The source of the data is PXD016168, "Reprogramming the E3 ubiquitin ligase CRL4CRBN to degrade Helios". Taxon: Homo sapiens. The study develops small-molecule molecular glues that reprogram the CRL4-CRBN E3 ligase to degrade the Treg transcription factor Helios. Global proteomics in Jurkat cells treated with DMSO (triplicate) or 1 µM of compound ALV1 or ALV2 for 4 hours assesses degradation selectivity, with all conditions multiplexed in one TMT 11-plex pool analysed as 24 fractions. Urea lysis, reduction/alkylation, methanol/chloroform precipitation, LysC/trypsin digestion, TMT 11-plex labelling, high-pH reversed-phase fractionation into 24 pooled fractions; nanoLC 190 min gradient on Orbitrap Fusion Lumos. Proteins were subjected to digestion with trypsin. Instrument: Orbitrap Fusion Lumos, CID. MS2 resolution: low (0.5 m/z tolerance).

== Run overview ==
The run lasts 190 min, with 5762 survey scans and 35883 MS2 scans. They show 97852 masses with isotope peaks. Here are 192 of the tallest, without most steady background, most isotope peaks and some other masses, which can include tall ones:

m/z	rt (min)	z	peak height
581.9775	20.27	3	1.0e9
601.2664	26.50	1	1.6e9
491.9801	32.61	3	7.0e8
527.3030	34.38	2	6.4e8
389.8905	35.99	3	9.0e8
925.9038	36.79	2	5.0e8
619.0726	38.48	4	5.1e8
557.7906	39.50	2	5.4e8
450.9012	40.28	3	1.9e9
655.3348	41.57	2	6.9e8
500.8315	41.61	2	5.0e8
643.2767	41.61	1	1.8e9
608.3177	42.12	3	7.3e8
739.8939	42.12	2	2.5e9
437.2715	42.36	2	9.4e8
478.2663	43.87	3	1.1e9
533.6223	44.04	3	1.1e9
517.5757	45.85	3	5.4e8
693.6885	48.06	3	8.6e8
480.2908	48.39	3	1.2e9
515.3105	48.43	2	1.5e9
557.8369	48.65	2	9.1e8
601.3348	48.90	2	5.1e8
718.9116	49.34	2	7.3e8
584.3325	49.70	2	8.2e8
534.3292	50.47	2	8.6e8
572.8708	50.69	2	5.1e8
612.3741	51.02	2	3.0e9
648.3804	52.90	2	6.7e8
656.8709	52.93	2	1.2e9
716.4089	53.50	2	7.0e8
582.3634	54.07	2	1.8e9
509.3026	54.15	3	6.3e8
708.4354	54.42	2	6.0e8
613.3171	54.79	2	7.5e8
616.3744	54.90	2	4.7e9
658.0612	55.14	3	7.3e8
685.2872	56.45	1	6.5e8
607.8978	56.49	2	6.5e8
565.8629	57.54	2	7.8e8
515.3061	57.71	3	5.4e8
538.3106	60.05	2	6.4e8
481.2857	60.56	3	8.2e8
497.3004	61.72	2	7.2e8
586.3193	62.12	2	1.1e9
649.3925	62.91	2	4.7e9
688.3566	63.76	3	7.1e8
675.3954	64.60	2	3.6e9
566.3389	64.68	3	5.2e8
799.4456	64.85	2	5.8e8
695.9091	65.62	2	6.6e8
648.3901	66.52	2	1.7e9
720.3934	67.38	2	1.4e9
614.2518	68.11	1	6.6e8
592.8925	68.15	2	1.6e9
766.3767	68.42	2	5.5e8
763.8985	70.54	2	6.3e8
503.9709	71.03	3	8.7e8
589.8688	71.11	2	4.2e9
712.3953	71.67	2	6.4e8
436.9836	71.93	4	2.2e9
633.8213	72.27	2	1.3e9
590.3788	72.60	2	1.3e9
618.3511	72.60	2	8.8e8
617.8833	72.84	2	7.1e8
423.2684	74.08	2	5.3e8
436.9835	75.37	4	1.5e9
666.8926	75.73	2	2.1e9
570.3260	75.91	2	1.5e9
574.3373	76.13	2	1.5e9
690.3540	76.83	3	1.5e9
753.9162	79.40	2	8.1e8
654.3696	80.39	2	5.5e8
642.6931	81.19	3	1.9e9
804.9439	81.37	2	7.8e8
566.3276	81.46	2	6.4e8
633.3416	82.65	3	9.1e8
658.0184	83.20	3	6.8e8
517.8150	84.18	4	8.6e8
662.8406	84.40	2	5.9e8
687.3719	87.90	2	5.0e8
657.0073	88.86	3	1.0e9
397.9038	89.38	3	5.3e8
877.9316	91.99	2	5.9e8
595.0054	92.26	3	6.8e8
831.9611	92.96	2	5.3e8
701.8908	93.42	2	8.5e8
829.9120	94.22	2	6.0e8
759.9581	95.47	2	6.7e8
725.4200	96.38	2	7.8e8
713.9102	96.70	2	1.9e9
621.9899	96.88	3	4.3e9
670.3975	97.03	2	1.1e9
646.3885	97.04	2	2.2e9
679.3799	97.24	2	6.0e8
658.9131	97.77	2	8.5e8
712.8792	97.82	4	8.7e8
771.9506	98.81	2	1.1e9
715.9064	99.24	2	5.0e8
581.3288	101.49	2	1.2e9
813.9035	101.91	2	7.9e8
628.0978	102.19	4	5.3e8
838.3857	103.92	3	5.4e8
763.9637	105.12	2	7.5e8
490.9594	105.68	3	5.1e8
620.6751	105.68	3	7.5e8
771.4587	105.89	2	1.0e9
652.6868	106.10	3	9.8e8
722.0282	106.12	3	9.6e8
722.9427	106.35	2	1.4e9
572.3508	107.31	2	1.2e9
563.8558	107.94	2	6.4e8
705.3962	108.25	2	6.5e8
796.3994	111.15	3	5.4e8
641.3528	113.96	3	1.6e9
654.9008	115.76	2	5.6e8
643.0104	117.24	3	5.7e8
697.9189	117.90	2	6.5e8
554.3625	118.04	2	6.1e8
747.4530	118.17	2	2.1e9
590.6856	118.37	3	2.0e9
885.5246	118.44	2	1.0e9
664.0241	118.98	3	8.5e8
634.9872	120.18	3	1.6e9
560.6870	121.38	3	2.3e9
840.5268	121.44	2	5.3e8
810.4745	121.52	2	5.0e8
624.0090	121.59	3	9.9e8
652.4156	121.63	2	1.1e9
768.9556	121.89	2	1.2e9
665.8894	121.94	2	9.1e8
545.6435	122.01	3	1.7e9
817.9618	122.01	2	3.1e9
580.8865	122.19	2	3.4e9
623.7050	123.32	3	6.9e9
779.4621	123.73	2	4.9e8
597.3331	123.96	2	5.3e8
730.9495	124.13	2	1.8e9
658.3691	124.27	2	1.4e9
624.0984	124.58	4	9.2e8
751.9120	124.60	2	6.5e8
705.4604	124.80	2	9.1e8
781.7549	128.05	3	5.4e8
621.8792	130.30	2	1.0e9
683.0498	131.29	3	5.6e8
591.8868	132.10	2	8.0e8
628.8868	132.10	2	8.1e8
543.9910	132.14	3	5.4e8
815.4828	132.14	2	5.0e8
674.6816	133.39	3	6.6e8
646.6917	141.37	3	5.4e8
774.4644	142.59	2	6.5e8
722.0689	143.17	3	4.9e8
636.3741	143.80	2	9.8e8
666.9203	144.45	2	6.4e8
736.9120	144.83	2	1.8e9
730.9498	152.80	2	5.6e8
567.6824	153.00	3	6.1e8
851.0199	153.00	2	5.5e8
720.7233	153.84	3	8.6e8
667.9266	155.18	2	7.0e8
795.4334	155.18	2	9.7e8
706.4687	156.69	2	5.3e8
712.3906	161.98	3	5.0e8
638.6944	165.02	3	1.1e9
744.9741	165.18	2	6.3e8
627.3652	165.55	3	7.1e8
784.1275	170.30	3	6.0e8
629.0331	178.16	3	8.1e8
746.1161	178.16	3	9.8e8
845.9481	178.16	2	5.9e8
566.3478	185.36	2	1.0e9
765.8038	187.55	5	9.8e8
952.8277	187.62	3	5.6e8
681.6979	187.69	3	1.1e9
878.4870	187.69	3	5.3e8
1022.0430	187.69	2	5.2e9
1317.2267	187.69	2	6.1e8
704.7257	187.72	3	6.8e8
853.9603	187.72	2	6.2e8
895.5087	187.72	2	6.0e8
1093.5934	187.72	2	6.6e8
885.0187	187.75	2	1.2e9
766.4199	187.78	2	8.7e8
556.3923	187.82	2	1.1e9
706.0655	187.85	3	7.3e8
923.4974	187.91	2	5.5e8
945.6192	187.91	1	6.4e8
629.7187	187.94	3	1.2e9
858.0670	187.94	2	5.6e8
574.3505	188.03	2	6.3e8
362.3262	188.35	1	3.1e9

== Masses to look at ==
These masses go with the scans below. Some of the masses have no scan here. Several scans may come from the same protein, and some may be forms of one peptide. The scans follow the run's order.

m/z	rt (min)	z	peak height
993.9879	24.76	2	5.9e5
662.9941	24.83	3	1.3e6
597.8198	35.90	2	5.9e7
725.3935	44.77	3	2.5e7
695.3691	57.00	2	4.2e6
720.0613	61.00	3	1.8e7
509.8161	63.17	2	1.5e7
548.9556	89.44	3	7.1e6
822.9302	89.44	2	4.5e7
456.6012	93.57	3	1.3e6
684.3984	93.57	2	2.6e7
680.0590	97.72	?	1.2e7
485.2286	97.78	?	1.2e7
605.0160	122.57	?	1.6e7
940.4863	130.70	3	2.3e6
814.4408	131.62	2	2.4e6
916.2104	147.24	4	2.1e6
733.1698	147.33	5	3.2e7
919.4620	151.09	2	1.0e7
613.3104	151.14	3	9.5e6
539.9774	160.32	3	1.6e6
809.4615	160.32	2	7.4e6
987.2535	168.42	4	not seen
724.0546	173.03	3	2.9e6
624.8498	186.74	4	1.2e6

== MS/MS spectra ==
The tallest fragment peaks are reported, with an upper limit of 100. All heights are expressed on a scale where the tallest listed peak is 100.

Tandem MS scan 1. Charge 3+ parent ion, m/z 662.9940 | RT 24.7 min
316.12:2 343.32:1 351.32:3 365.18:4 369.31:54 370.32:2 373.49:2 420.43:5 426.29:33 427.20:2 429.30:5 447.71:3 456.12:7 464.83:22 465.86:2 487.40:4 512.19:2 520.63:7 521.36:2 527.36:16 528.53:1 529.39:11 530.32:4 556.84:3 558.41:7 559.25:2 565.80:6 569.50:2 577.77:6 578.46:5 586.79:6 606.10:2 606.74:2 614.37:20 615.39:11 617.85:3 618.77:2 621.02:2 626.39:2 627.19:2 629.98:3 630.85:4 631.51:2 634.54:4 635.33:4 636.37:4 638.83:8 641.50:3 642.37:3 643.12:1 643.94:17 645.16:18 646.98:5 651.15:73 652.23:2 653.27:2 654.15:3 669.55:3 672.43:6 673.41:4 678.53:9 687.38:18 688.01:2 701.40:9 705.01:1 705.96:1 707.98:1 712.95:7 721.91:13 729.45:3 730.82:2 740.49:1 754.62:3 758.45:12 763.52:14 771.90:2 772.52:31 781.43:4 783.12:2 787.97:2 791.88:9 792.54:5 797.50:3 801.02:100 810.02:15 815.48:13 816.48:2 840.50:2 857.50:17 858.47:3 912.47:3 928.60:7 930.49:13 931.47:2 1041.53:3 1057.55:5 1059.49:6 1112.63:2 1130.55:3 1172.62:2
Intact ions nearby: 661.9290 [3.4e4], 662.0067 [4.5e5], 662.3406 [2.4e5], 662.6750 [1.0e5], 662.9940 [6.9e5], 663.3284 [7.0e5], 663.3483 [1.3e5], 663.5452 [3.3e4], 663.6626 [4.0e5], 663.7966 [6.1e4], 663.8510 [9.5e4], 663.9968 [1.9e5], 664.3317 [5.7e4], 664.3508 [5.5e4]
Assignments: {"b16-H2O²⁺": 801.02, "y3": 369.31, "y4": 426.29, "b15-H2O²⁺": 772.52, "b8²⁺": 464.83, "y6": 614.37, "b13²⁺": 687.38, "b12²⁺": 643.94, "b7": 857.50, "y5": 527.36, "b16²⁺": 810.02, "y9": 815.48, "b14-H2O²⁺": 721.91, "y10": 930.49, "y8": 758.45, "b9²⁺": 529.39, "y7": 701.40, "b13-H2O²⁺": 678.53, "b8": 928.60, "b4": 558.41, "b5": 672.43, "y12²⁺": 565.80, "y11": 1059.49, "b9": 1057.55, "b3": 487.40, "b15²⁺": 781.43, "y11-H2O": 1041.53, "y13²⁺": 629.98, "y10-H2O": 912.47, "y12": 1130.55, "b6": 729.45, "b7-NH3": 840.50, "b10": 1172.62, "y3+i": 370.32, "y4+i": 427.20, "y9+i": 816.48, "b4+i": 559.25, "y10+i": 931.47, "y5+i": 528.53}
Proposed peptides:
- (+229.16)-LGSANGQAEDGGSSTGPPR	confident

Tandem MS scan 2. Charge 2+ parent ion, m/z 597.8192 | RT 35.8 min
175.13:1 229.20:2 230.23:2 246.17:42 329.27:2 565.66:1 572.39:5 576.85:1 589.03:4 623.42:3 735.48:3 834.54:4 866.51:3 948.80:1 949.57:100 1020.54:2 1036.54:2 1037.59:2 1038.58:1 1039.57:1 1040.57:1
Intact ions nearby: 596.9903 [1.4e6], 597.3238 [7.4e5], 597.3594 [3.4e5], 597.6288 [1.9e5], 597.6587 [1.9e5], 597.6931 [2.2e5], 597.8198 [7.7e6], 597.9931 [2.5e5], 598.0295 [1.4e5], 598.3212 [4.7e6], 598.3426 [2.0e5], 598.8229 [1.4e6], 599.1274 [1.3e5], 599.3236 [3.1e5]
Assignments: {"b6": 949.57, "y2": 246.17, "b3": 572.39, "b5": 834.54, "prec-H2O²⁺": 589.03, "b4": 735.48, "y7": 866.51, "y5": 623.42, "y2-NH3": 229.20, "b7": 1020.54, "b1": 329.27, "y1": 175.13}
Proposed peptides:
- (+229.16)-VNEYVDAR	confident

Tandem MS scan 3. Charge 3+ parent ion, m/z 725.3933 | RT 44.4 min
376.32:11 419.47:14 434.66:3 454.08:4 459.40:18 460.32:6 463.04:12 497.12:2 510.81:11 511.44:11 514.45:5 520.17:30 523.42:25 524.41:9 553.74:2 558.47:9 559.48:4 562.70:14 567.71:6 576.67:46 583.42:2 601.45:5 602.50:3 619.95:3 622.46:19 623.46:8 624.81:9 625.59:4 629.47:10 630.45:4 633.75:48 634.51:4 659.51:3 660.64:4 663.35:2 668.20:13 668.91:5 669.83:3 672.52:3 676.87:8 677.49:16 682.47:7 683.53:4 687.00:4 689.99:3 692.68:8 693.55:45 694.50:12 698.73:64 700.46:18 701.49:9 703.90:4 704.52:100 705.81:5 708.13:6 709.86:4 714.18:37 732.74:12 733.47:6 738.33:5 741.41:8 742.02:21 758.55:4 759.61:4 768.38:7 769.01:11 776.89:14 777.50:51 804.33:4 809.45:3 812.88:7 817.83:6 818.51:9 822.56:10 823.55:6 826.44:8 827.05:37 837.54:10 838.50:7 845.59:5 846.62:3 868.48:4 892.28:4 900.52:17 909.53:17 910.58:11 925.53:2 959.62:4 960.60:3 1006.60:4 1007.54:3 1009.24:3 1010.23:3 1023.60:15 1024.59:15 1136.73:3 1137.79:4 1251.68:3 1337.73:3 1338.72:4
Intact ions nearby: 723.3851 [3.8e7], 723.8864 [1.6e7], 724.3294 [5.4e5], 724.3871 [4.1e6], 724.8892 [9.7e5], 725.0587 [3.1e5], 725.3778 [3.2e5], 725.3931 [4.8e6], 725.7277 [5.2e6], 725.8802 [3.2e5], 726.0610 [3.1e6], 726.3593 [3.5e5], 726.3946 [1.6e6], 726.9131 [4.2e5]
Assignments: {"b10²⁺": 633.75, "b9²⁺": 576.67, "y4": 693.55, "b8²⁺": 520.17, "y2": 523.42, "y3": 622.46, "b5": 700.46, "y6": 909.53, "y7": 1023.60, "b6²⁺": 419.47, "b13²⁺": 776.89, "b7²⁺": 463.04, "y4+i": 694.50, "y6+i": 910.58, "y1": 376.32, "b8-H2O²⁺": 510.81, "b6": 837.54, "y5": 822.56, "b5+i": 701.49, "y2+i": 524.41, "y3+i": 623.46, "b11²⁺": 676.87, "b12²⁺": 741.41, "b5-H2O": 682.47, "y5+i": 823.55, "b3": 514.45, "b4": 601.45, "y7-NH3": 1006.60, "y8": 1136.73, "y10": 1337.73, "y7-NH3+i": 1007.54, "b4-H2O": 583.42}
Proposed peptides:
- (+229.16)-NAVSVHSNLNSEAVM(+15.99)K(+229.16)	confident

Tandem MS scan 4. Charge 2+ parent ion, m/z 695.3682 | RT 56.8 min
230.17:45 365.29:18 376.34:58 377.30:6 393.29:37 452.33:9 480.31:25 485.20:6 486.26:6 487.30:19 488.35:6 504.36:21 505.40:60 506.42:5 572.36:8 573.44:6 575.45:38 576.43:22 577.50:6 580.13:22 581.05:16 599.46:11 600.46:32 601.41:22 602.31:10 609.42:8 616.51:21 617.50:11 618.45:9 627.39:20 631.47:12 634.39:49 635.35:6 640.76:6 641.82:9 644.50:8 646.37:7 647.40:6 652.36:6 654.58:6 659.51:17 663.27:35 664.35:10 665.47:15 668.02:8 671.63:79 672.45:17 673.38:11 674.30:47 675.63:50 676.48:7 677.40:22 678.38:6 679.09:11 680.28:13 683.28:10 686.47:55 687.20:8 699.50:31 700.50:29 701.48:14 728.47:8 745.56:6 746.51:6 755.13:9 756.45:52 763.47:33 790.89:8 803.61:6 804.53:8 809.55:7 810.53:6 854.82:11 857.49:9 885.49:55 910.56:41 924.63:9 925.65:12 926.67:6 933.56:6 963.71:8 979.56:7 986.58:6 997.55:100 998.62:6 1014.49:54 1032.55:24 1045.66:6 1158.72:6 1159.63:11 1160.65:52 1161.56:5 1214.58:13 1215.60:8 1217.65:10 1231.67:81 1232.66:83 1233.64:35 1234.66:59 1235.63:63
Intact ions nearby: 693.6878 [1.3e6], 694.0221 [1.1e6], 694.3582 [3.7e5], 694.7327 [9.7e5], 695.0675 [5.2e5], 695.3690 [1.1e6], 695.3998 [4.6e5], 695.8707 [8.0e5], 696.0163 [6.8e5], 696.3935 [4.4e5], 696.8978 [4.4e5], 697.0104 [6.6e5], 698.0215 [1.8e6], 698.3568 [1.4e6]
Assignments: {"y6": 997.55, "y2": 505.40, "y1": 376.34, "prec-H2O²⁺": 686.47, "b5": 885.49, "b6": 1014.49, "b4": 756.45, "y3": 634.39, "y5": 910.56, "b1": 393.29, "y4": 763.47, "b2": 480.31, "y3-H2O": 616.51, "b3": 627.39, "a1": 365.29, "a3": 599.46, "y3-H2O+i": 617.50, "a2": 452.33, "a5": 857.49, "a4": 728.47, "b3-H2O": 609.42, "y6-H2O": 979.56, "y3+i": 635.35, "y1+i": 377.30, "a6": 986.58, "y6+i": 998.62, "y4-NH3": 746.51, "y4-H2O": 745.56, "y2+i": 506.42}
Proposed peptides:
- (+229.16)-YSFEEEK(+229.16)	confident

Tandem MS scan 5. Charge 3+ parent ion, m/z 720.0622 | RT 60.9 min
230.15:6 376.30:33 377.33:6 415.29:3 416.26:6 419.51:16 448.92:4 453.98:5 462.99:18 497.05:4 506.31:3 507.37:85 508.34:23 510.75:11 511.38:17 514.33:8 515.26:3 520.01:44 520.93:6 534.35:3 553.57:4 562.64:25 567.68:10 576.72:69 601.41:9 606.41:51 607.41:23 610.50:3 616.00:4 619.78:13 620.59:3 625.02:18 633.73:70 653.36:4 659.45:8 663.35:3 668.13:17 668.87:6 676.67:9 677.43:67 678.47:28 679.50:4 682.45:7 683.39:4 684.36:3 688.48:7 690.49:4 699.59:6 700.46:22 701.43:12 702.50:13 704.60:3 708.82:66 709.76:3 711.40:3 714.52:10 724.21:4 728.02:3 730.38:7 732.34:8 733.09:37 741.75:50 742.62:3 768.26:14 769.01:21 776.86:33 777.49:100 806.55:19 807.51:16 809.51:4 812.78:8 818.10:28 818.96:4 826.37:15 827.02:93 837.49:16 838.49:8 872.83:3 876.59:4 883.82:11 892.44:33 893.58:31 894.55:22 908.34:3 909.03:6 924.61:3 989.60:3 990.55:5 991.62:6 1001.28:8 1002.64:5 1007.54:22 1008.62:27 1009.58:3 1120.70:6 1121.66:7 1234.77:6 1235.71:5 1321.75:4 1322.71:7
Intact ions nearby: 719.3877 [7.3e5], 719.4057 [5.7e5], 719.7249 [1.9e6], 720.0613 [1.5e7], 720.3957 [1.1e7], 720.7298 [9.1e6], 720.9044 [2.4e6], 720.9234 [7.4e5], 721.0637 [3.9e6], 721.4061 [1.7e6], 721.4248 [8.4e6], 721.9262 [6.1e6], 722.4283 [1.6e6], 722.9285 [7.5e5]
Against scan 3, this peptide measures about 15.99 Da lighter. Recurring here: scan 3's b6, b6²⁺, b7²⁺, b9²⁺, b10²⁺, b12²⁺, b13²⁺ and y1. Shifted by that mass: scan 3's y2 to 507.37, y3 to 606.41, y4 to 677.43, y5 to 806.55, y7 to 1007.54.
Assignments: {"y2": 507.37, "b10²⁺": 633.73, "b9²⁺": 576.72, "y4": 677.43, "y3": 606.41, "b12²⁺": 741.75, "b8²⁺ or y12³⁺": 520.01, "y1": 376.30, "b13²⁺": 776.86, "b15²⁺": 892.44, "y4+i": 678.47, "y2+i": 508.34, "y3+i": 607.41, "b5": 700.46, "y7": 1007.54, "y5": 806.55, "b7²⁺": 462.99, "b11-H2O²⁺": 668.13, "b6²⁺": 419.51, "b6": 837.49, "b14²⁺": 826.37, "b5+i": 701.43, "b8-H2O²⁺": 510.75, "b4": 601.41, "b12-H2O²⁺": 732.34, "y4-H2O": 659.45, "b6+i": 838.49, "b3": 514.33, "b5-H2O": 682.45, "y8": 1120.70, "y9": 1234.77, "y1+i": 377.33, "y9+i": 1235.71, "y7-NH3": 990.55, "a6": 809.51, "y10": 1321.75, "b7": 924.61, "b2": 415.29, "b3+i": 515.26, "y7-H2O": 989.60}
Proposed peptides:
- (+229.16)-NAVSVHSNLNSEAVMK(+229.16)	confident

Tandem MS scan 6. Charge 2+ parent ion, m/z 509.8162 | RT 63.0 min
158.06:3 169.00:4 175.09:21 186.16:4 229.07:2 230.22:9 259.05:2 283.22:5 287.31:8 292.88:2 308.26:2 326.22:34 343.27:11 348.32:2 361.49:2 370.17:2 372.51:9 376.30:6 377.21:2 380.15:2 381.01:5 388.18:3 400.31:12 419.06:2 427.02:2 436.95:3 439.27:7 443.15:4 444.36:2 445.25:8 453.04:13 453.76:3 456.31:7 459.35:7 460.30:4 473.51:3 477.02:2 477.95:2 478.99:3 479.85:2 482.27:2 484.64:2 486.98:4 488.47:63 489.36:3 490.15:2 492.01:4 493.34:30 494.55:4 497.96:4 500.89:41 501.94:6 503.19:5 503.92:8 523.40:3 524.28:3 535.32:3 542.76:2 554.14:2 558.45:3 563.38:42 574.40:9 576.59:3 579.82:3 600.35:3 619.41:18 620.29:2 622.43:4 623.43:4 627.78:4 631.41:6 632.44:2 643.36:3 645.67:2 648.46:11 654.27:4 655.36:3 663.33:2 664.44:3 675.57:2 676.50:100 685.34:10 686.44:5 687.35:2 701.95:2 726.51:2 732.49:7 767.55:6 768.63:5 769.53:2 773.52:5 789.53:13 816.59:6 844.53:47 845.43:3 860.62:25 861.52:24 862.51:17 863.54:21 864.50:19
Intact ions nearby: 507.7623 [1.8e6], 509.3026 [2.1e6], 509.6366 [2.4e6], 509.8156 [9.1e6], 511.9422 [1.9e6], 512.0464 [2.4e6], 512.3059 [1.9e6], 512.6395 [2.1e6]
Assignments: {"b4": 676.50, "b6": 844.53, "b3": 563.38, "prec-H2O²⁺": 500.89, "y3-NH3": 326.22, "y1": 175.09, "y5": 619.41, "b2": 400.31, "a4": 648.46, "y3": 343.27, "b1": 287.31, "y6": 732.49, "y4": 456.31, "y4-NH3": 439.27, "a6": 816.59, "b5": 773.52, "b6+i": 845.43, "a3": 535.32, "y5+i": 620.29}
Proposed peptides:
- (+229.16)-GLYIPAR	confident

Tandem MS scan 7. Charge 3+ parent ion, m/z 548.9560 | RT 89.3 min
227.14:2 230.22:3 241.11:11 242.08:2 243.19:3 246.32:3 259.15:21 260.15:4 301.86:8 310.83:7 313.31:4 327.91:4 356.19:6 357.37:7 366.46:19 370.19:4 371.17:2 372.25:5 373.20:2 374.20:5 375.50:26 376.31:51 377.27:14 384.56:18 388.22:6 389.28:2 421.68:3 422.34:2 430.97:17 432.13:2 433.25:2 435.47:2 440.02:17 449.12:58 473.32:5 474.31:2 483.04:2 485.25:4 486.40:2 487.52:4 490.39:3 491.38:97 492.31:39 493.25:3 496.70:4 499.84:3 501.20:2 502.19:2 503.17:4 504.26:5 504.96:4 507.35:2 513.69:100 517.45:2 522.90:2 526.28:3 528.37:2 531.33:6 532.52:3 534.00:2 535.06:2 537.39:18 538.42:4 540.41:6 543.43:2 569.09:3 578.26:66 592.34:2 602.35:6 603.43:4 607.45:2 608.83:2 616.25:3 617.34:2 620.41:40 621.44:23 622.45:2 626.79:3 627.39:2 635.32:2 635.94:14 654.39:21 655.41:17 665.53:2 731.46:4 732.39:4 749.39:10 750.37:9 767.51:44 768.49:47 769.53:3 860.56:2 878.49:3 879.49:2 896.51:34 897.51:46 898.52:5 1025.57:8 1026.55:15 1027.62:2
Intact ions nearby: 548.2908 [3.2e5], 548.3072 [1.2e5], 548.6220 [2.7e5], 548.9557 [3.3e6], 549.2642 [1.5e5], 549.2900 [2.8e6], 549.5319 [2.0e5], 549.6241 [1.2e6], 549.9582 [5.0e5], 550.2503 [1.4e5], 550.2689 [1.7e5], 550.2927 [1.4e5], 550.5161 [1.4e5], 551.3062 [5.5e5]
Assignments: {"b6²⁺": 513.69, "y2 or b2": 491.38, "y7²⁺ or b7²⁺": 578.26, "b5²⁺": 449.12, "y1": 376.31, "b4": 767.51, "y3": 620.41, "b5": 896.51, "y4²⁺ or b4-H2O²⁺": 375.50, "b3": 654.39, "y4-H2O²⁺": 366.46, "b4²⁺": 384.56, "y5²⁺ or b5-H2O²⁺": 440.02, "y5-H2O²⁺": 430.97, "y1+i": 377.27, "y4": 749.39, "b6": 1025.57, "y3-H2O": 602.35}
Proposed peptides:
- (+229.16)-NFYLEEEDK(+229.16)	confident

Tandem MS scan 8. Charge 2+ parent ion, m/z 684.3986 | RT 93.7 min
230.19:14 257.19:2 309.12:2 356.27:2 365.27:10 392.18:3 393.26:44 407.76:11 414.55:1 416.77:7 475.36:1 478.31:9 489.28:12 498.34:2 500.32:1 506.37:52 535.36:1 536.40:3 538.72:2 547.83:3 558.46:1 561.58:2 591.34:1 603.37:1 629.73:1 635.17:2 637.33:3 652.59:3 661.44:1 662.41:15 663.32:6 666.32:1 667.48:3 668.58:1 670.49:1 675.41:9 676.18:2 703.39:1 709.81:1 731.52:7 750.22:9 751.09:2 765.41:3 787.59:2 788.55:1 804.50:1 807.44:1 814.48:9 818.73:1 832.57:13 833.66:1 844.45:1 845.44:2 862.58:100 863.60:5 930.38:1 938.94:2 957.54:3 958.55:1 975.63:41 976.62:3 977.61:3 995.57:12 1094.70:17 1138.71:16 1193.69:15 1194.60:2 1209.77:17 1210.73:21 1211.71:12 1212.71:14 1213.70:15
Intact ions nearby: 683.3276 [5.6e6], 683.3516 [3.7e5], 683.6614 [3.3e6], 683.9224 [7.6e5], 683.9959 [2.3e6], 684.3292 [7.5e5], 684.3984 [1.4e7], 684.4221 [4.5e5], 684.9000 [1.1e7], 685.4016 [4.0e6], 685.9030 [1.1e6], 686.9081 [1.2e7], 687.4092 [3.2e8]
Assignments: {"y7": 862.58, "b2": 506.37, "b1": 393.26, "y8": 975.63, "b7": 1094.70, "b8": 1193.69, "b5": 832.57, "b6": 995.57, "a1": 365.27, "b5-H2O": 814.48, "prec-H2O²⁺": 675.41, "a2": 478.31, "b4": 731.52, "y7+i": 863.60, "y8+i": 976.62, "y4": 536.40, "y5": 637.33, "y6": 765.41, "y8-H2O": 957.54, "y2-NH3": 257.19, "b8+i": 1194.60, "y8-H2O+i": 958.55, "b5+i": 833.66}
Proposed peptides:
- (+229.16)-YLPQTYVVR	confident

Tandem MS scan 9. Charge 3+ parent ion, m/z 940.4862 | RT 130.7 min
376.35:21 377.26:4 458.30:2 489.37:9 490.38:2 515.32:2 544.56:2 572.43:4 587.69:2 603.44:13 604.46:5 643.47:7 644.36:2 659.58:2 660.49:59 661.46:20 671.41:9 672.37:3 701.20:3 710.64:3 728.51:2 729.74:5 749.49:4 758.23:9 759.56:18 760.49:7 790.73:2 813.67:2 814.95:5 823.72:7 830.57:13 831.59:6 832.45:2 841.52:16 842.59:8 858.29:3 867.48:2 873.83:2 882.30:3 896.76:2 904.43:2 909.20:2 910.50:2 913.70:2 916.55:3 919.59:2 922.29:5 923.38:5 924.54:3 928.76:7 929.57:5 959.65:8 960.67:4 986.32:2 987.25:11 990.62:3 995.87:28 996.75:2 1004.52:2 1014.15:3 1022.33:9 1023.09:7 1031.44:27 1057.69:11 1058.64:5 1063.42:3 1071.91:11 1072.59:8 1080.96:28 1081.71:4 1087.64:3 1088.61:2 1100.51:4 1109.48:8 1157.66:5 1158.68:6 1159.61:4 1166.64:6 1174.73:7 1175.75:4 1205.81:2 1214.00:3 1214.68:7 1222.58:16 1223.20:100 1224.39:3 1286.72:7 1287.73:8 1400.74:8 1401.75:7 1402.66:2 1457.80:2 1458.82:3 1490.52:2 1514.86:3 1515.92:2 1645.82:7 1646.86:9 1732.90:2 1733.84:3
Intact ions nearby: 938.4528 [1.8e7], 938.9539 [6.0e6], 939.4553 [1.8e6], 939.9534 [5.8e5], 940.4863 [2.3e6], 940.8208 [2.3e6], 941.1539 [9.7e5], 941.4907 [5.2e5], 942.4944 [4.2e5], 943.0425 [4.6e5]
Assignments: {"y4": 660.49, "b19²⁺": 1080.96, "b17²⁺": 995.87, "b18²⁺": 1031.44, "y1": 376.35, "y4+i": 661.46, "y5": 759.56, "b22²⁺": 1222.58, "b6": 841.52, "y6": 830.57, "y3": 603.44, "b8": 1057.69, "b14+i": 1646.86, "y2": 489.37, "b13²⁺": 758.23, "b4": 671.41, "b6+i": 842.59, "b11": 1400.74, "y7": 959.65, "y10-H2O": 1287.73, "y9": 1174.73, "b14": 1645.82, "b10": 1286.72, "y5+i": 760.49, "b9": 1158.68, "b8+i": 1058.64, "y3+i": 604.46, "y1+i": 377.26, "y7+i": 960.67, "y9+i": 1175.75, "b3": 572.43, "b9+i": 1159.61, "b4+i": 672.37, "y8": 1087.64, "y12²⁺": 710.64, "b13": 1514.86, "b5": 728.51, "b12": 1457.80, "b7-H2O": 910.50, "b2": 458.30, "b15": 1732.90, "y8+i": 1088.61, "y2+i": 490.38, "b13+i": 1515.92}
Proposed peptides:
- (+229.16)-PMNVGLSETQNGGMSQEAVGNIK(+229.16)	confident

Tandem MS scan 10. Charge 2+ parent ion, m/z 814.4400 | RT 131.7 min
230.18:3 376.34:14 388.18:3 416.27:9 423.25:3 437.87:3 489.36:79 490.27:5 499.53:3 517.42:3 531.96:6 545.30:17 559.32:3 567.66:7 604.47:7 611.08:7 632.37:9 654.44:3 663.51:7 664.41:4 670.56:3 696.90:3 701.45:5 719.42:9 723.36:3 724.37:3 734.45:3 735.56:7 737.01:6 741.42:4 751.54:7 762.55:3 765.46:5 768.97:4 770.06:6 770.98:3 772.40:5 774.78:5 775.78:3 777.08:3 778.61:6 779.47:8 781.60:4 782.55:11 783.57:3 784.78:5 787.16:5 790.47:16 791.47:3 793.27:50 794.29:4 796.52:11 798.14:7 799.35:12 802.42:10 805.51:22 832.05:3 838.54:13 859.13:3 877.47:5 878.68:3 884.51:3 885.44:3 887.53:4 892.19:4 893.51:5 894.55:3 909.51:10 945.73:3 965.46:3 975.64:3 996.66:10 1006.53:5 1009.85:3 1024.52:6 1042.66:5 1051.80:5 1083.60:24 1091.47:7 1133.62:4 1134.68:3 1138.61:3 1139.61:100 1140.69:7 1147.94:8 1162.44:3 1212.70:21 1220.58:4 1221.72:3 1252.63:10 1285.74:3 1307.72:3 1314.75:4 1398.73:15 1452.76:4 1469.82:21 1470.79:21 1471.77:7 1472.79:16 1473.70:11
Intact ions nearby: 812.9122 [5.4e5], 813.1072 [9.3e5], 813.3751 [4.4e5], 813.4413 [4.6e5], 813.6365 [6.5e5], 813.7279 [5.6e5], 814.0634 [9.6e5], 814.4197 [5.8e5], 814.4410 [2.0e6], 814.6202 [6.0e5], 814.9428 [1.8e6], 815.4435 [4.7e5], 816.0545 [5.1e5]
Assignments: {"b8": 1139.61, "y2": 489.36, "y8": 1083.60, "prec-H2O²⁺": 805.51, "y9": 1212.70, "b2": 545.30, "b5": 790.47, "y1": 376.34, "y5": 838.54, "b9": 1252.63, "y6": 909.51, "y7": 996.66, "b4": 719.42, "b1": 416.27, "b3": 632.37, "b8+i": 1140.69, "y4": 751.54, "b7": 1024.52, "b4-H2O": 701.45, "b7-H2O": 1006.53, "b5-H2O": 772.40, "b6": 877.47, "y2+i": 490.27, "a2": 517.42, "y4-NH3": 734.45, "b5+i": 791.47}
Proposed peptides:
- (+229.16)-WESSASFDLK(+229.16)	confident

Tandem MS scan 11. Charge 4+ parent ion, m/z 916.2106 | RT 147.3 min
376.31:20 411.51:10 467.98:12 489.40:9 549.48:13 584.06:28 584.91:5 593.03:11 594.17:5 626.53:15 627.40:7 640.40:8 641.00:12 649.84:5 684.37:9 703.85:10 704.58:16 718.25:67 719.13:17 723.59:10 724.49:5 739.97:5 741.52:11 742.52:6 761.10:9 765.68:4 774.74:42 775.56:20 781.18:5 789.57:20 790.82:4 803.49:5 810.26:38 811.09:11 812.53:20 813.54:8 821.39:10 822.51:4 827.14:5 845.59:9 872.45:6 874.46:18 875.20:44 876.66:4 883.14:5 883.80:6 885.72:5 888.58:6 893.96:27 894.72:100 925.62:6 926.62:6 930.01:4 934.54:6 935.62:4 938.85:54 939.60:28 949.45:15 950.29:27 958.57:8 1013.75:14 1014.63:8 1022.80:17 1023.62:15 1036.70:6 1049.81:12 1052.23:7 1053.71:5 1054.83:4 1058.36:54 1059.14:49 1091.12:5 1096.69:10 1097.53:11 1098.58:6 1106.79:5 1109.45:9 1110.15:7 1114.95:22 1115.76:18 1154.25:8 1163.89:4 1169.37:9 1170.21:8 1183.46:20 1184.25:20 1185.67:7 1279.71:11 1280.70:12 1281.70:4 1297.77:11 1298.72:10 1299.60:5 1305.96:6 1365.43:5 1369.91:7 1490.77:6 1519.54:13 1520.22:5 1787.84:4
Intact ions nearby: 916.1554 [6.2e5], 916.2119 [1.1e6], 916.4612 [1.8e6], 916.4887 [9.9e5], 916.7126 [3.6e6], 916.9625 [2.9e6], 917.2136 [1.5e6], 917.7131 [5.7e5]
Assignments: {"b9²⁺": 718.25, "y16²⁺ or b24³⁺": 1058.36, "b13²⁺": 938.85, "b10²⁺": 774.74, "b11²⁺": 810.26, "y13²⁺": 893.96, "y17²⁺": 1114.95, "y18²⁺": 1183.46, "y5": 812.53, "y1": 376.31, "b12²⁺": 874.46, "y15²⁺": 1022.80, "b6²⁺": 549.48, "b5²⁺": 467.98, "b7²⁺ or y8²⁺": 593.03, "y4": 741.52, "b6": 1097.53, "b4": 821.39, "y2": 489.40, "b16²⁺": 1109.45, "y12²⁺": 845.59, "b3": 684.37, "y5+i": 813.54, "y6": 925.62, "b5": 934.54, "b6+i": 1098.58, "y4+i": 742.52, "b4+i": 822.51}
Proposed peptides:
- (+229.16)-YYQHLYSIHLAEQPEDC(+57.02)TMQLADHIK(+229.16)	confident

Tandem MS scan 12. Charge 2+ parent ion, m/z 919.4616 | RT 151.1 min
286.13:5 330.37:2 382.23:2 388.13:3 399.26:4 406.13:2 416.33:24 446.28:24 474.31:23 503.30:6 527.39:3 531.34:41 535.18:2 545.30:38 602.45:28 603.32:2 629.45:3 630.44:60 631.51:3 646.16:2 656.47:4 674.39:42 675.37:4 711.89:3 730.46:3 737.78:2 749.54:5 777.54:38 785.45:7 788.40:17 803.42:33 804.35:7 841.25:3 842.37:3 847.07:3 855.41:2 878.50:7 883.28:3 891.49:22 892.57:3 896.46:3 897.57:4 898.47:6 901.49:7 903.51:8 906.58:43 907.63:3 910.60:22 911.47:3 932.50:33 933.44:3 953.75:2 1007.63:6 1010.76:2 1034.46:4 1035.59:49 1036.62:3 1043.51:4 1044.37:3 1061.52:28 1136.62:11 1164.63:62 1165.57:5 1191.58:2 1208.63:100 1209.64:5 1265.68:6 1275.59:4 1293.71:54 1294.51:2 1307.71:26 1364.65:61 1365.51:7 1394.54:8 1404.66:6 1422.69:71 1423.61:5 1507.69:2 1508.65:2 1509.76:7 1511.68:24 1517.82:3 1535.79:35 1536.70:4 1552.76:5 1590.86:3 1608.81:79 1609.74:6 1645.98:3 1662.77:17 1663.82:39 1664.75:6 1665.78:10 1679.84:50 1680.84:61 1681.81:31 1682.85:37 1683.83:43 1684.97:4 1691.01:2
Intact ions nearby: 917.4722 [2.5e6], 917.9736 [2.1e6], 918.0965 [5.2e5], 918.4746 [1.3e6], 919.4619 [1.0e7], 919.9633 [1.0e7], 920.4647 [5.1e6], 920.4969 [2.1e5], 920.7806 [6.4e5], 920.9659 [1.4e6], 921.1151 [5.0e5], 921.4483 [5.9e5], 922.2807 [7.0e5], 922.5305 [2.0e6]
Assignments: {"y9": 1208.63, "b10": 1422.69, "b8": 1164.63, "y11": 1364.65, "b4": 630.44, "b9": 1293.71, "b7": 1035.59, "b6": 906.58, "y5": 674.39, "b3": 531.34, "b12": 1663.82, "y4": 545.30, "b5": 777.54, "b11": 1535.79, "y7": 932.50, "y6": 803.42, "a4": 602.45, "y8": 1061.52, "y10": 1307.71, "a2": 446.28, "y3": 416.33, "y12": 1511.68, "b2": 474.31, "prec-H2O²⁺": 910.60, "a8": 1136.62, "a6": 878.50, "y6-H2O": 785.45, "y11+i": 1365.51, "y6+i": 804.35, "b12+i": 1664.75, "a3": 503.30, "a9": 1265.68, "b10-H2O": 1404.66, "a7": 1007.63, "b8+i": 1165.57, "a5": 749.54, "y2-NH3": 286.13, "b10+i": 1423.61, "y9+i": 1209.64, "y5+i": 675.37, "b11+i": 1536.70, "y5-H2O": 656.47, "b9-H2O": 1275.59, "y3-NH3": 399.26, "y8-H2O": 1043.51, "b11-H2O": 1517.82, "b12-H2O": 1645.98, "y7+i": 933.44, "y8-H2O+i": 1044.37, "b7+i": 1036.62, "b4+i": 631.51, "b6+i": 907.63, "y4-H2O": 527.39, "y9-NH3": 1191.58, "b9+i": 1294.51}
Proposed peptides:
- (+229.16)-PFGVFEEEEELQR	confident

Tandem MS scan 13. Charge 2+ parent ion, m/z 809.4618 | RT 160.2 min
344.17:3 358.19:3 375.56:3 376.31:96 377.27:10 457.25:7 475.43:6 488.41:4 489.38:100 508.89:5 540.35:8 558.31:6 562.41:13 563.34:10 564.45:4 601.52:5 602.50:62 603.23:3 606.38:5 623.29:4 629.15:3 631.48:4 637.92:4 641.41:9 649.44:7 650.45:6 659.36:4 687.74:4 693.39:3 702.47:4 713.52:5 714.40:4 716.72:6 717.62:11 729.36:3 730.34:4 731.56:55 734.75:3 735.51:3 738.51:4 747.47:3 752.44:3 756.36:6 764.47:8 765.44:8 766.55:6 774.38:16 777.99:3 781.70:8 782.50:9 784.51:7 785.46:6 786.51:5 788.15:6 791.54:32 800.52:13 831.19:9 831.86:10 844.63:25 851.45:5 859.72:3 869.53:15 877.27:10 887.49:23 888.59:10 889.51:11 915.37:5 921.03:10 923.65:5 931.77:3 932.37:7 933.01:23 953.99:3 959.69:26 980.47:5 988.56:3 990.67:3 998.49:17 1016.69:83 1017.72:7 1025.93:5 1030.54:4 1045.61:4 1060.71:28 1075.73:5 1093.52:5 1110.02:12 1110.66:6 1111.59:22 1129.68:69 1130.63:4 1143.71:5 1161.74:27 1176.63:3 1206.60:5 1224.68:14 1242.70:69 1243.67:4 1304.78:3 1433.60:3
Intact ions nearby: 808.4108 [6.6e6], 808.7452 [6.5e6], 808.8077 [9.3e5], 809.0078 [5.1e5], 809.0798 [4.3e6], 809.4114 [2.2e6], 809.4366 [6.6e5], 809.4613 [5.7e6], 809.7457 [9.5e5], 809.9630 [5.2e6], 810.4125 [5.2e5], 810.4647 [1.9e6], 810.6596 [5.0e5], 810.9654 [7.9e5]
Assignments: {"y2": 489.38, "y1": 376.31, "b9": 1016.69, "b10": 1129.68, "b11": 1242.70, "y3": 602.50, "y4": 731.56, "y7": 1060.71, "y8": 1161.74, "y6": 959.69, "y5": 844.63, "b8": 887.49, "b10-H2O": 1111.59, "b9-H2O": 998.49, "b7": 774.38, "b8-H2O": 869.53, "b11-H2O": 1224.68, "prec-H2O²⁺": 800.52, "b8+i": 888.59, "y1+i": 377.27, "b6-H2O": 641.41, "b5-H2O": 540.35, "b9+i": 1017.72, "b4": 457.25, "b7-H2O": 756.36, "b5": 558.31, "y4-H2O": 713.52, "y8-H2O": 1143.71, "b10+i": 1130.63, "b6": 659.36, "y10²⁺": 702.47, "b11+i": 1243.67, "y9²⁺": 637.92, "a9": 988.56, "b3": 344.17}
Proposed peptides:
- VDELTTDLEILK(+229.16)	confident

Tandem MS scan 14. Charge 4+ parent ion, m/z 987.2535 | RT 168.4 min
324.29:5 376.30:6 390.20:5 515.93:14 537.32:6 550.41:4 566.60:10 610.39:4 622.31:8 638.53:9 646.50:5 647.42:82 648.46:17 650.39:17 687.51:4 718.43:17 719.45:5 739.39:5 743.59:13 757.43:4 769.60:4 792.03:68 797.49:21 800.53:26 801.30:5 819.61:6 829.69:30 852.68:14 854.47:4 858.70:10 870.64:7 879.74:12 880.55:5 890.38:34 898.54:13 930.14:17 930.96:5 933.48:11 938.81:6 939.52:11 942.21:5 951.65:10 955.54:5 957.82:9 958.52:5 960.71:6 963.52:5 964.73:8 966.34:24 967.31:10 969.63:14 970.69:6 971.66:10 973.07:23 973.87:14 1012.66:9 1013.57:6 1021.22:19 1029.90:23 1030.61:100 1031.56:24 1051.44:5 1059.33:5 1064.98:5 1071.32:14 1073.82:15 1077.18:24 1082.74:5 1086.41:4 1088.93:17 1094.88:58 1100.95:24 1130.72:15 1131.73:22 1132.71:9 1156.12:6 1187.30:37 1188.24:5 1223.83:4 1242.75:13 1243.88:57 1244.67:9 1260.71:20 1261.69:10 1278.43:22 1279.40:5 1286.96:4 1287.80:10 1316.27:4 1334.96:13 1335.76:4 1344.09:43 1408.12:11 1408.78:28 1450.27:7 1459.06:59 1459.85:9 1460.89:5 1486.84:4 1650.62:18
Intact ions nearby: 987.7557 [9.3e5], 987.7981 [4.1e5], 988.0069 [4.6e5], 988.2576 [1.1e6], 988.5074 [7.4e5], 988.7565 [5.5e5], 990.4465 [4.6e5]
Assignments: {"y8": 1030.61, "y4": 647.42, "b24²⁺": 1459.06, "y19²⁺": 1094.88, "b20²⁺": 1243.88, "b22²⁺": 1344.09, "b19²⁺": 1187.30, "b11²⁺": 800.53, "y8+i": 1031.56, "b16²⁺": 1029.90, "y9": 1131.73, "y10": 1260.71, "b16-H2O²⁺": 1021.22, "b28²⁺": 1650.62, "y5": 718.43, "y4+i": 648.46, "b14²⁺": 930.14, "b17²⁺": 1073.82, "b18²⁺ or y20²⁺": 1130.72, "y8²⁺": 515.93, "b10²⁺": 743.59, "y10-H2O": 1242.75, "b13²⁺": 879.74, "b23²⁺": 1408.12, "y7": 933.48, "y10+i": 1261.69, "y9²⁺": 566.60, "y23²⁺": 1287.80, "b8²⁺": 638.53, "y9+i": 1132.71, "y6": 819.61, "y1": 376.30, "y5+i": 719.45, "y4²⁺": 324.29, "y3": 550.41}
Proposed peptides:
- (+229.16)-EQFM(+15.99)ENHNPINSATSISNIISIETPNTAPSSK(+229.16)	confident

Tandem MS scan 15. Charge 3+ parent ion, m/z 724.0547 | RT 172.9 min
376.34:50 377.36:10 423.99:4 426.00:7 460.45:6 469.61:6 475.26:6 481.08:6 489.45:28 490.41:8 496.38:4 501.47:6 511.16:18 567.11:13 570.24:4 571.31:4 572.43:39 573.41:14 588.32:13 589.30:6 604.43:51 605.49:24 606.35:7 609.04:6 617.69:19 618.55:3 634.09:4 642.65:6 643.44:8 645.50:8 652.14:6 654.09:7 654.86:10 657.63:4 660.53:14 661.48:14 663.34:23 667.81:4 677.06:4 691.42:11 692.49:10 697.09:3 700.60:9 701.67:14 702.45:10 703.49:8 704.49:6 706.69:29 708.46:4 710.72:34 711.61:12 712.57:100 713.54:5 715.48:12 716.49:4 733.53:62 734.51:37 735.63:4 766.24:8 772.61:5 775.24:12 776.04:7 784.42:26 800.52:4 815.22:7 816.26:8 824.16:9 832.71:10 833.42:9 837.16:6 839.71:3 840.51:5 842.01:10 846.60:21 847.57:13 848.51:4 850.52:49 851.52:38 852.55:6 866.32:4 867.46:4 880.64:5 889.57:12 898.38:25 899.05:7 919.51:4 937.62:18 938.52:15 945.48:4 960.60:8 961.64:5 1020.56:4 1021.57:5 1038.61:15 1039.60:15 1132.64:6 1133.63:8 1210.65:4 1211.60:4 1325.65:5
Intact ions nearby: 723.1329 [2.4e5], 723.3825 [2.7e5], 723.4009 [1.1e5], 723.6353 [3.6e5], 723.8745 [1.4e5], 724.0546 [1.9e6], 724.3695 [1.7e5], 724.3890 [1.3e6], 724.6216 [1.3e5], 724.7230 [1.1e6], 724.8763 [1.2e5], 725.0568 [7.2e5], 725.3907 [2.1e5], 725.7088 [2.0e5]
Assignments: {"y4": 733.53, "y3": 604.43, "y1": 376.34, "b6": 850.52, "b4": 572.43, "y4+i": 734.51, "b12-H2O²⁺": 710.72, "y2": 489.45, "y3+i": 605.49, "y5": 846.60, "y9²⁺": 617.69, "b7": 937.62, "b8": 1038.61, "b4+i": 573.41, "y8²⁺": 567.11, "y5+i": 847.57, "y4-H2O": 715.48, "y1+i": 377.36, "y2+i": 490.41, "y6": 960.60, "y8": 1132.64, "y6+i": 961.64, "b8-H2O": 1020.56, "b7-H2O": 919.51, "b10": 1210.65}
Proposed peptides:
- (+229.16)-ATGLFMSTN(+0.98)GNLEDLK(+229.16)	leaning
- (+229.16)-ATGLFMSTNGN(+0.98)LEDLK(+229.16)	doubtful

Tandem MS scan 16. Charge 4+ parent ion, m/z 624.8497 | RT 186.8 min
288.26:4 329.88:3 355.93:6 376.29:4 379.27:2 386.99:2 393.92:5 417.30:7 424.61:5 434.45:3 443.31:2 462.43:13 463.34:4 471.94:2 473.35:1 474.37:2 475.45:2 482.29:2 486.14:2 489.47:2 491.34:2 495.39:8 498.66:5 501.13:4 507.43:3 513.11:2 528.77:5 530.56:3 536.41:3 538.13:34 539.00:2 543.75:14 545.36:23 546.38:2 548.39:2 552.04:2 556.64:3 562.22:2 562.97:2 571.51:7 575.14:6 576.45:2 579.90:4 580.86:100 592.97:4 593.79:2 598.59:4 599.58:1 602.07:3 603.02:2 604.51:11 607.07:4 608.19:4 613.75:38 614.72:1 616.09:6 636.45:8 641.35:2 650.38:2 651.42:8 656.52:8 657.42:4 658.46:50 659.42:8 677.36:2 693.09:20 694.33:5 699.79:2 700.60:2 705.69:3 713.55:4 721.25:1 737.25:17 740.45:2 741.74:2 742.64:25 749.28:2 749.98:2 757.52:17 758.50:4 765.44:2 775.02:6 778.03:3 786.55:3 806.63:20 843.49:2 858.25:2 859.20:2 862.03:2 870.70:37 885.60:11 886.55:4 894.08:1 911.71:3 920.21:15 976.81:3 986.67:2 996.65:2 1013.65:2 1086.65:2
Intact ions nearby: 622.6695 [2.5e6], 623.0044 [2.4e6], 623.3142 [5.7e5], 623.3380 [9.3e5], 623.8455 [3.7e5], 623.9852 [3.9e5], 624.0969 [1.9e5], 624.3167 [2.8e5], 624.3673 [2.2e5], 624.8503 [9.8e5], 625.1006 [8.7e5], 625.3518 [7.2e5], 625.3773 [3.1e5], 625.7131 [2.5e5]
Assignments: {"b13³⁺": 580.86, "y5": 658.46, "y10²⁺ or b14³⁺": 613.75, "b13²⁺": 870.70, "b12³⁺": 538.13, "b11²⁺": 742.64, "y4": 545.36, "b10²⁺": 693.09, "b12²⁺": 806.63, "b17³⁺": 737.25, "y6": 757.52, "b14²⁺": 920.21, "y7": 885.60, "y10-H2O²⁺": 604.51, "b9²⁺": 636.45, "y5+i": 659.42, "y3": 417.30, "y2": 288.26, "y7+i": 886.55, "y6+i": 758.50, "y6-NH3": 740.45, "y4+i": 546.38, "y8": 1013.65}
Proposed peptides:
- (+229.16)-DHVEPDHVLIVQQVLQELR	confident

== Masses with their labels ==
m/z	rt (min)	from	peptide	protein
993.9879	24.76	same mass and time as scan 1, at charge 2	(+229.16)-LGSANGQAEDGGSSTGPPR	ARHGEF18
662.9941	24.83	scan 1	(+229.16)-LGSANGQAEDGGSSTGPPR	ARHGEF18
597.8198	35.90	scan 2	(+229.16)-VNEYVDAR	UHRF1
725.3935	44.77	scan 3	(+229.16)-NAVSVHSNLNSEAVM(+15.99)K(+229.16)	DNTTIP2
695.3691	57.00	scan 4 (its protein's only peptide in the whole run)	(+229.16)-YSFEEEK(+229.16)	IPP (rests on one peptide)
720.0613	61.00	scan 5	(+229.16)-NAVSVHSNLNSEAVMK(+229.16)	DNTTIP2
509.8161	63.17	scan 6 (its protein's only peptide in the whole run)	(+229.16)-GLYIPAR	IFT122 (rests on one peptide)
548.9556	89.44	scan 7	(+229.16)-NFYLEEEDK(+229.16)	DNTTIP2
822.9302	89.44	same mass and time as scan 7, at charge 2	(+229.16)-NFYLEEEDK(+229.16)	DNTTIP2
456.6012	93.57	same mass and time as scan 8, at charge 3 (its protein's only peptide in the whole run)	(+229.16)-YLPQTYVVR	ITM2A (rests on one peptide)
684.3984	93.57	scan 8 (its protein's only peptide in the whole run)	(+229.16)-YLPQTYVVR	ITM2A (rests on one peptide)
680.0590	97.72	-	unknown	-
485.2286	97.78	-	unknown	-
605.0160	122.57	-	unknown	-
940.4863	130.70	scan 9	(+229.16)-PMNVGLSETQNGGMSQEAVGNIK(+229.16)	DDX18
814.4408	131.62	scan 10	(+229.16)-WESSASFDLK(+229.16)	ARHGEF18
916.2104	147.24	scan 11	(+229.16)-YYQHLYSIHLAEQPEDC(+57.02)TMQLADHIK(+229.16)	DCTN1
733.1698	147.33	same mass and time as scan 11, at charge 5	(+229.16)-YYQHLYSIHLAEQPEDC(+57.02)TMQLADHIK(+229.16)	DCTN1
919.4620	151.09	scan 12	(+229.16)-PFGVFEEEEELQR	PAPOLA (or a close relative)
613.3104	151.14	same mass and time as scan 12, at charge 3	(+229.16)-PFGVFEEEEELQR	PAPOLA (or a close relative)
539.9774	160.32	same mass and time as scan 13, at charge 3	VDELTTDLEILK(+229.16)	DCTN1
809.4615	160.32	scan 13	VDELTTDLEILK(+229.16)	DCTN1
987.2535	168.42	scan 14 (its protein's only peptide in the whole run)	(+229.16)-EQFM(+15.99)ENHNPINSATSISNIISIETPNTAPSSK(+229.16)	RWDD4 (rests on one peptide)
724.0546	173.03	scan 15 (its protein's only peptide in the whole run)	(+229.16)-ATGLFMSTN(+0.98)GNLEDLK(+229.16) (site uncertain)	CRYBG1 (rests on one peptide)
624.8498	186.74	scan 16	(+229.16)-DHVEPDHVLIVQQVLQELR	ARHGEF18

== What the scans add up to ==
- Scans 1, 10 and 16: 3 peptides of Rho guanine nucleotide exchange factor 18 (ARHGEF18, Q6ZSZ5). These scans cover residues 193-211, 890-908 and 1259-1268 of its 1361 residues.
- Scans 3, 5 and 7: 2 peptides of Deoxynucleotidyltransferase terminal-interacting protein 2 (DNTTIP2, Q5QJE6). These scans cover residues 346-361 and 502-510 of its 756 residues.
- Scans 11 and 13: 2 peptides of Dynactin subunit 1 (DCTN1, Q14203). These scans cover residues 332-343 and 726-751 of its 1278 residues.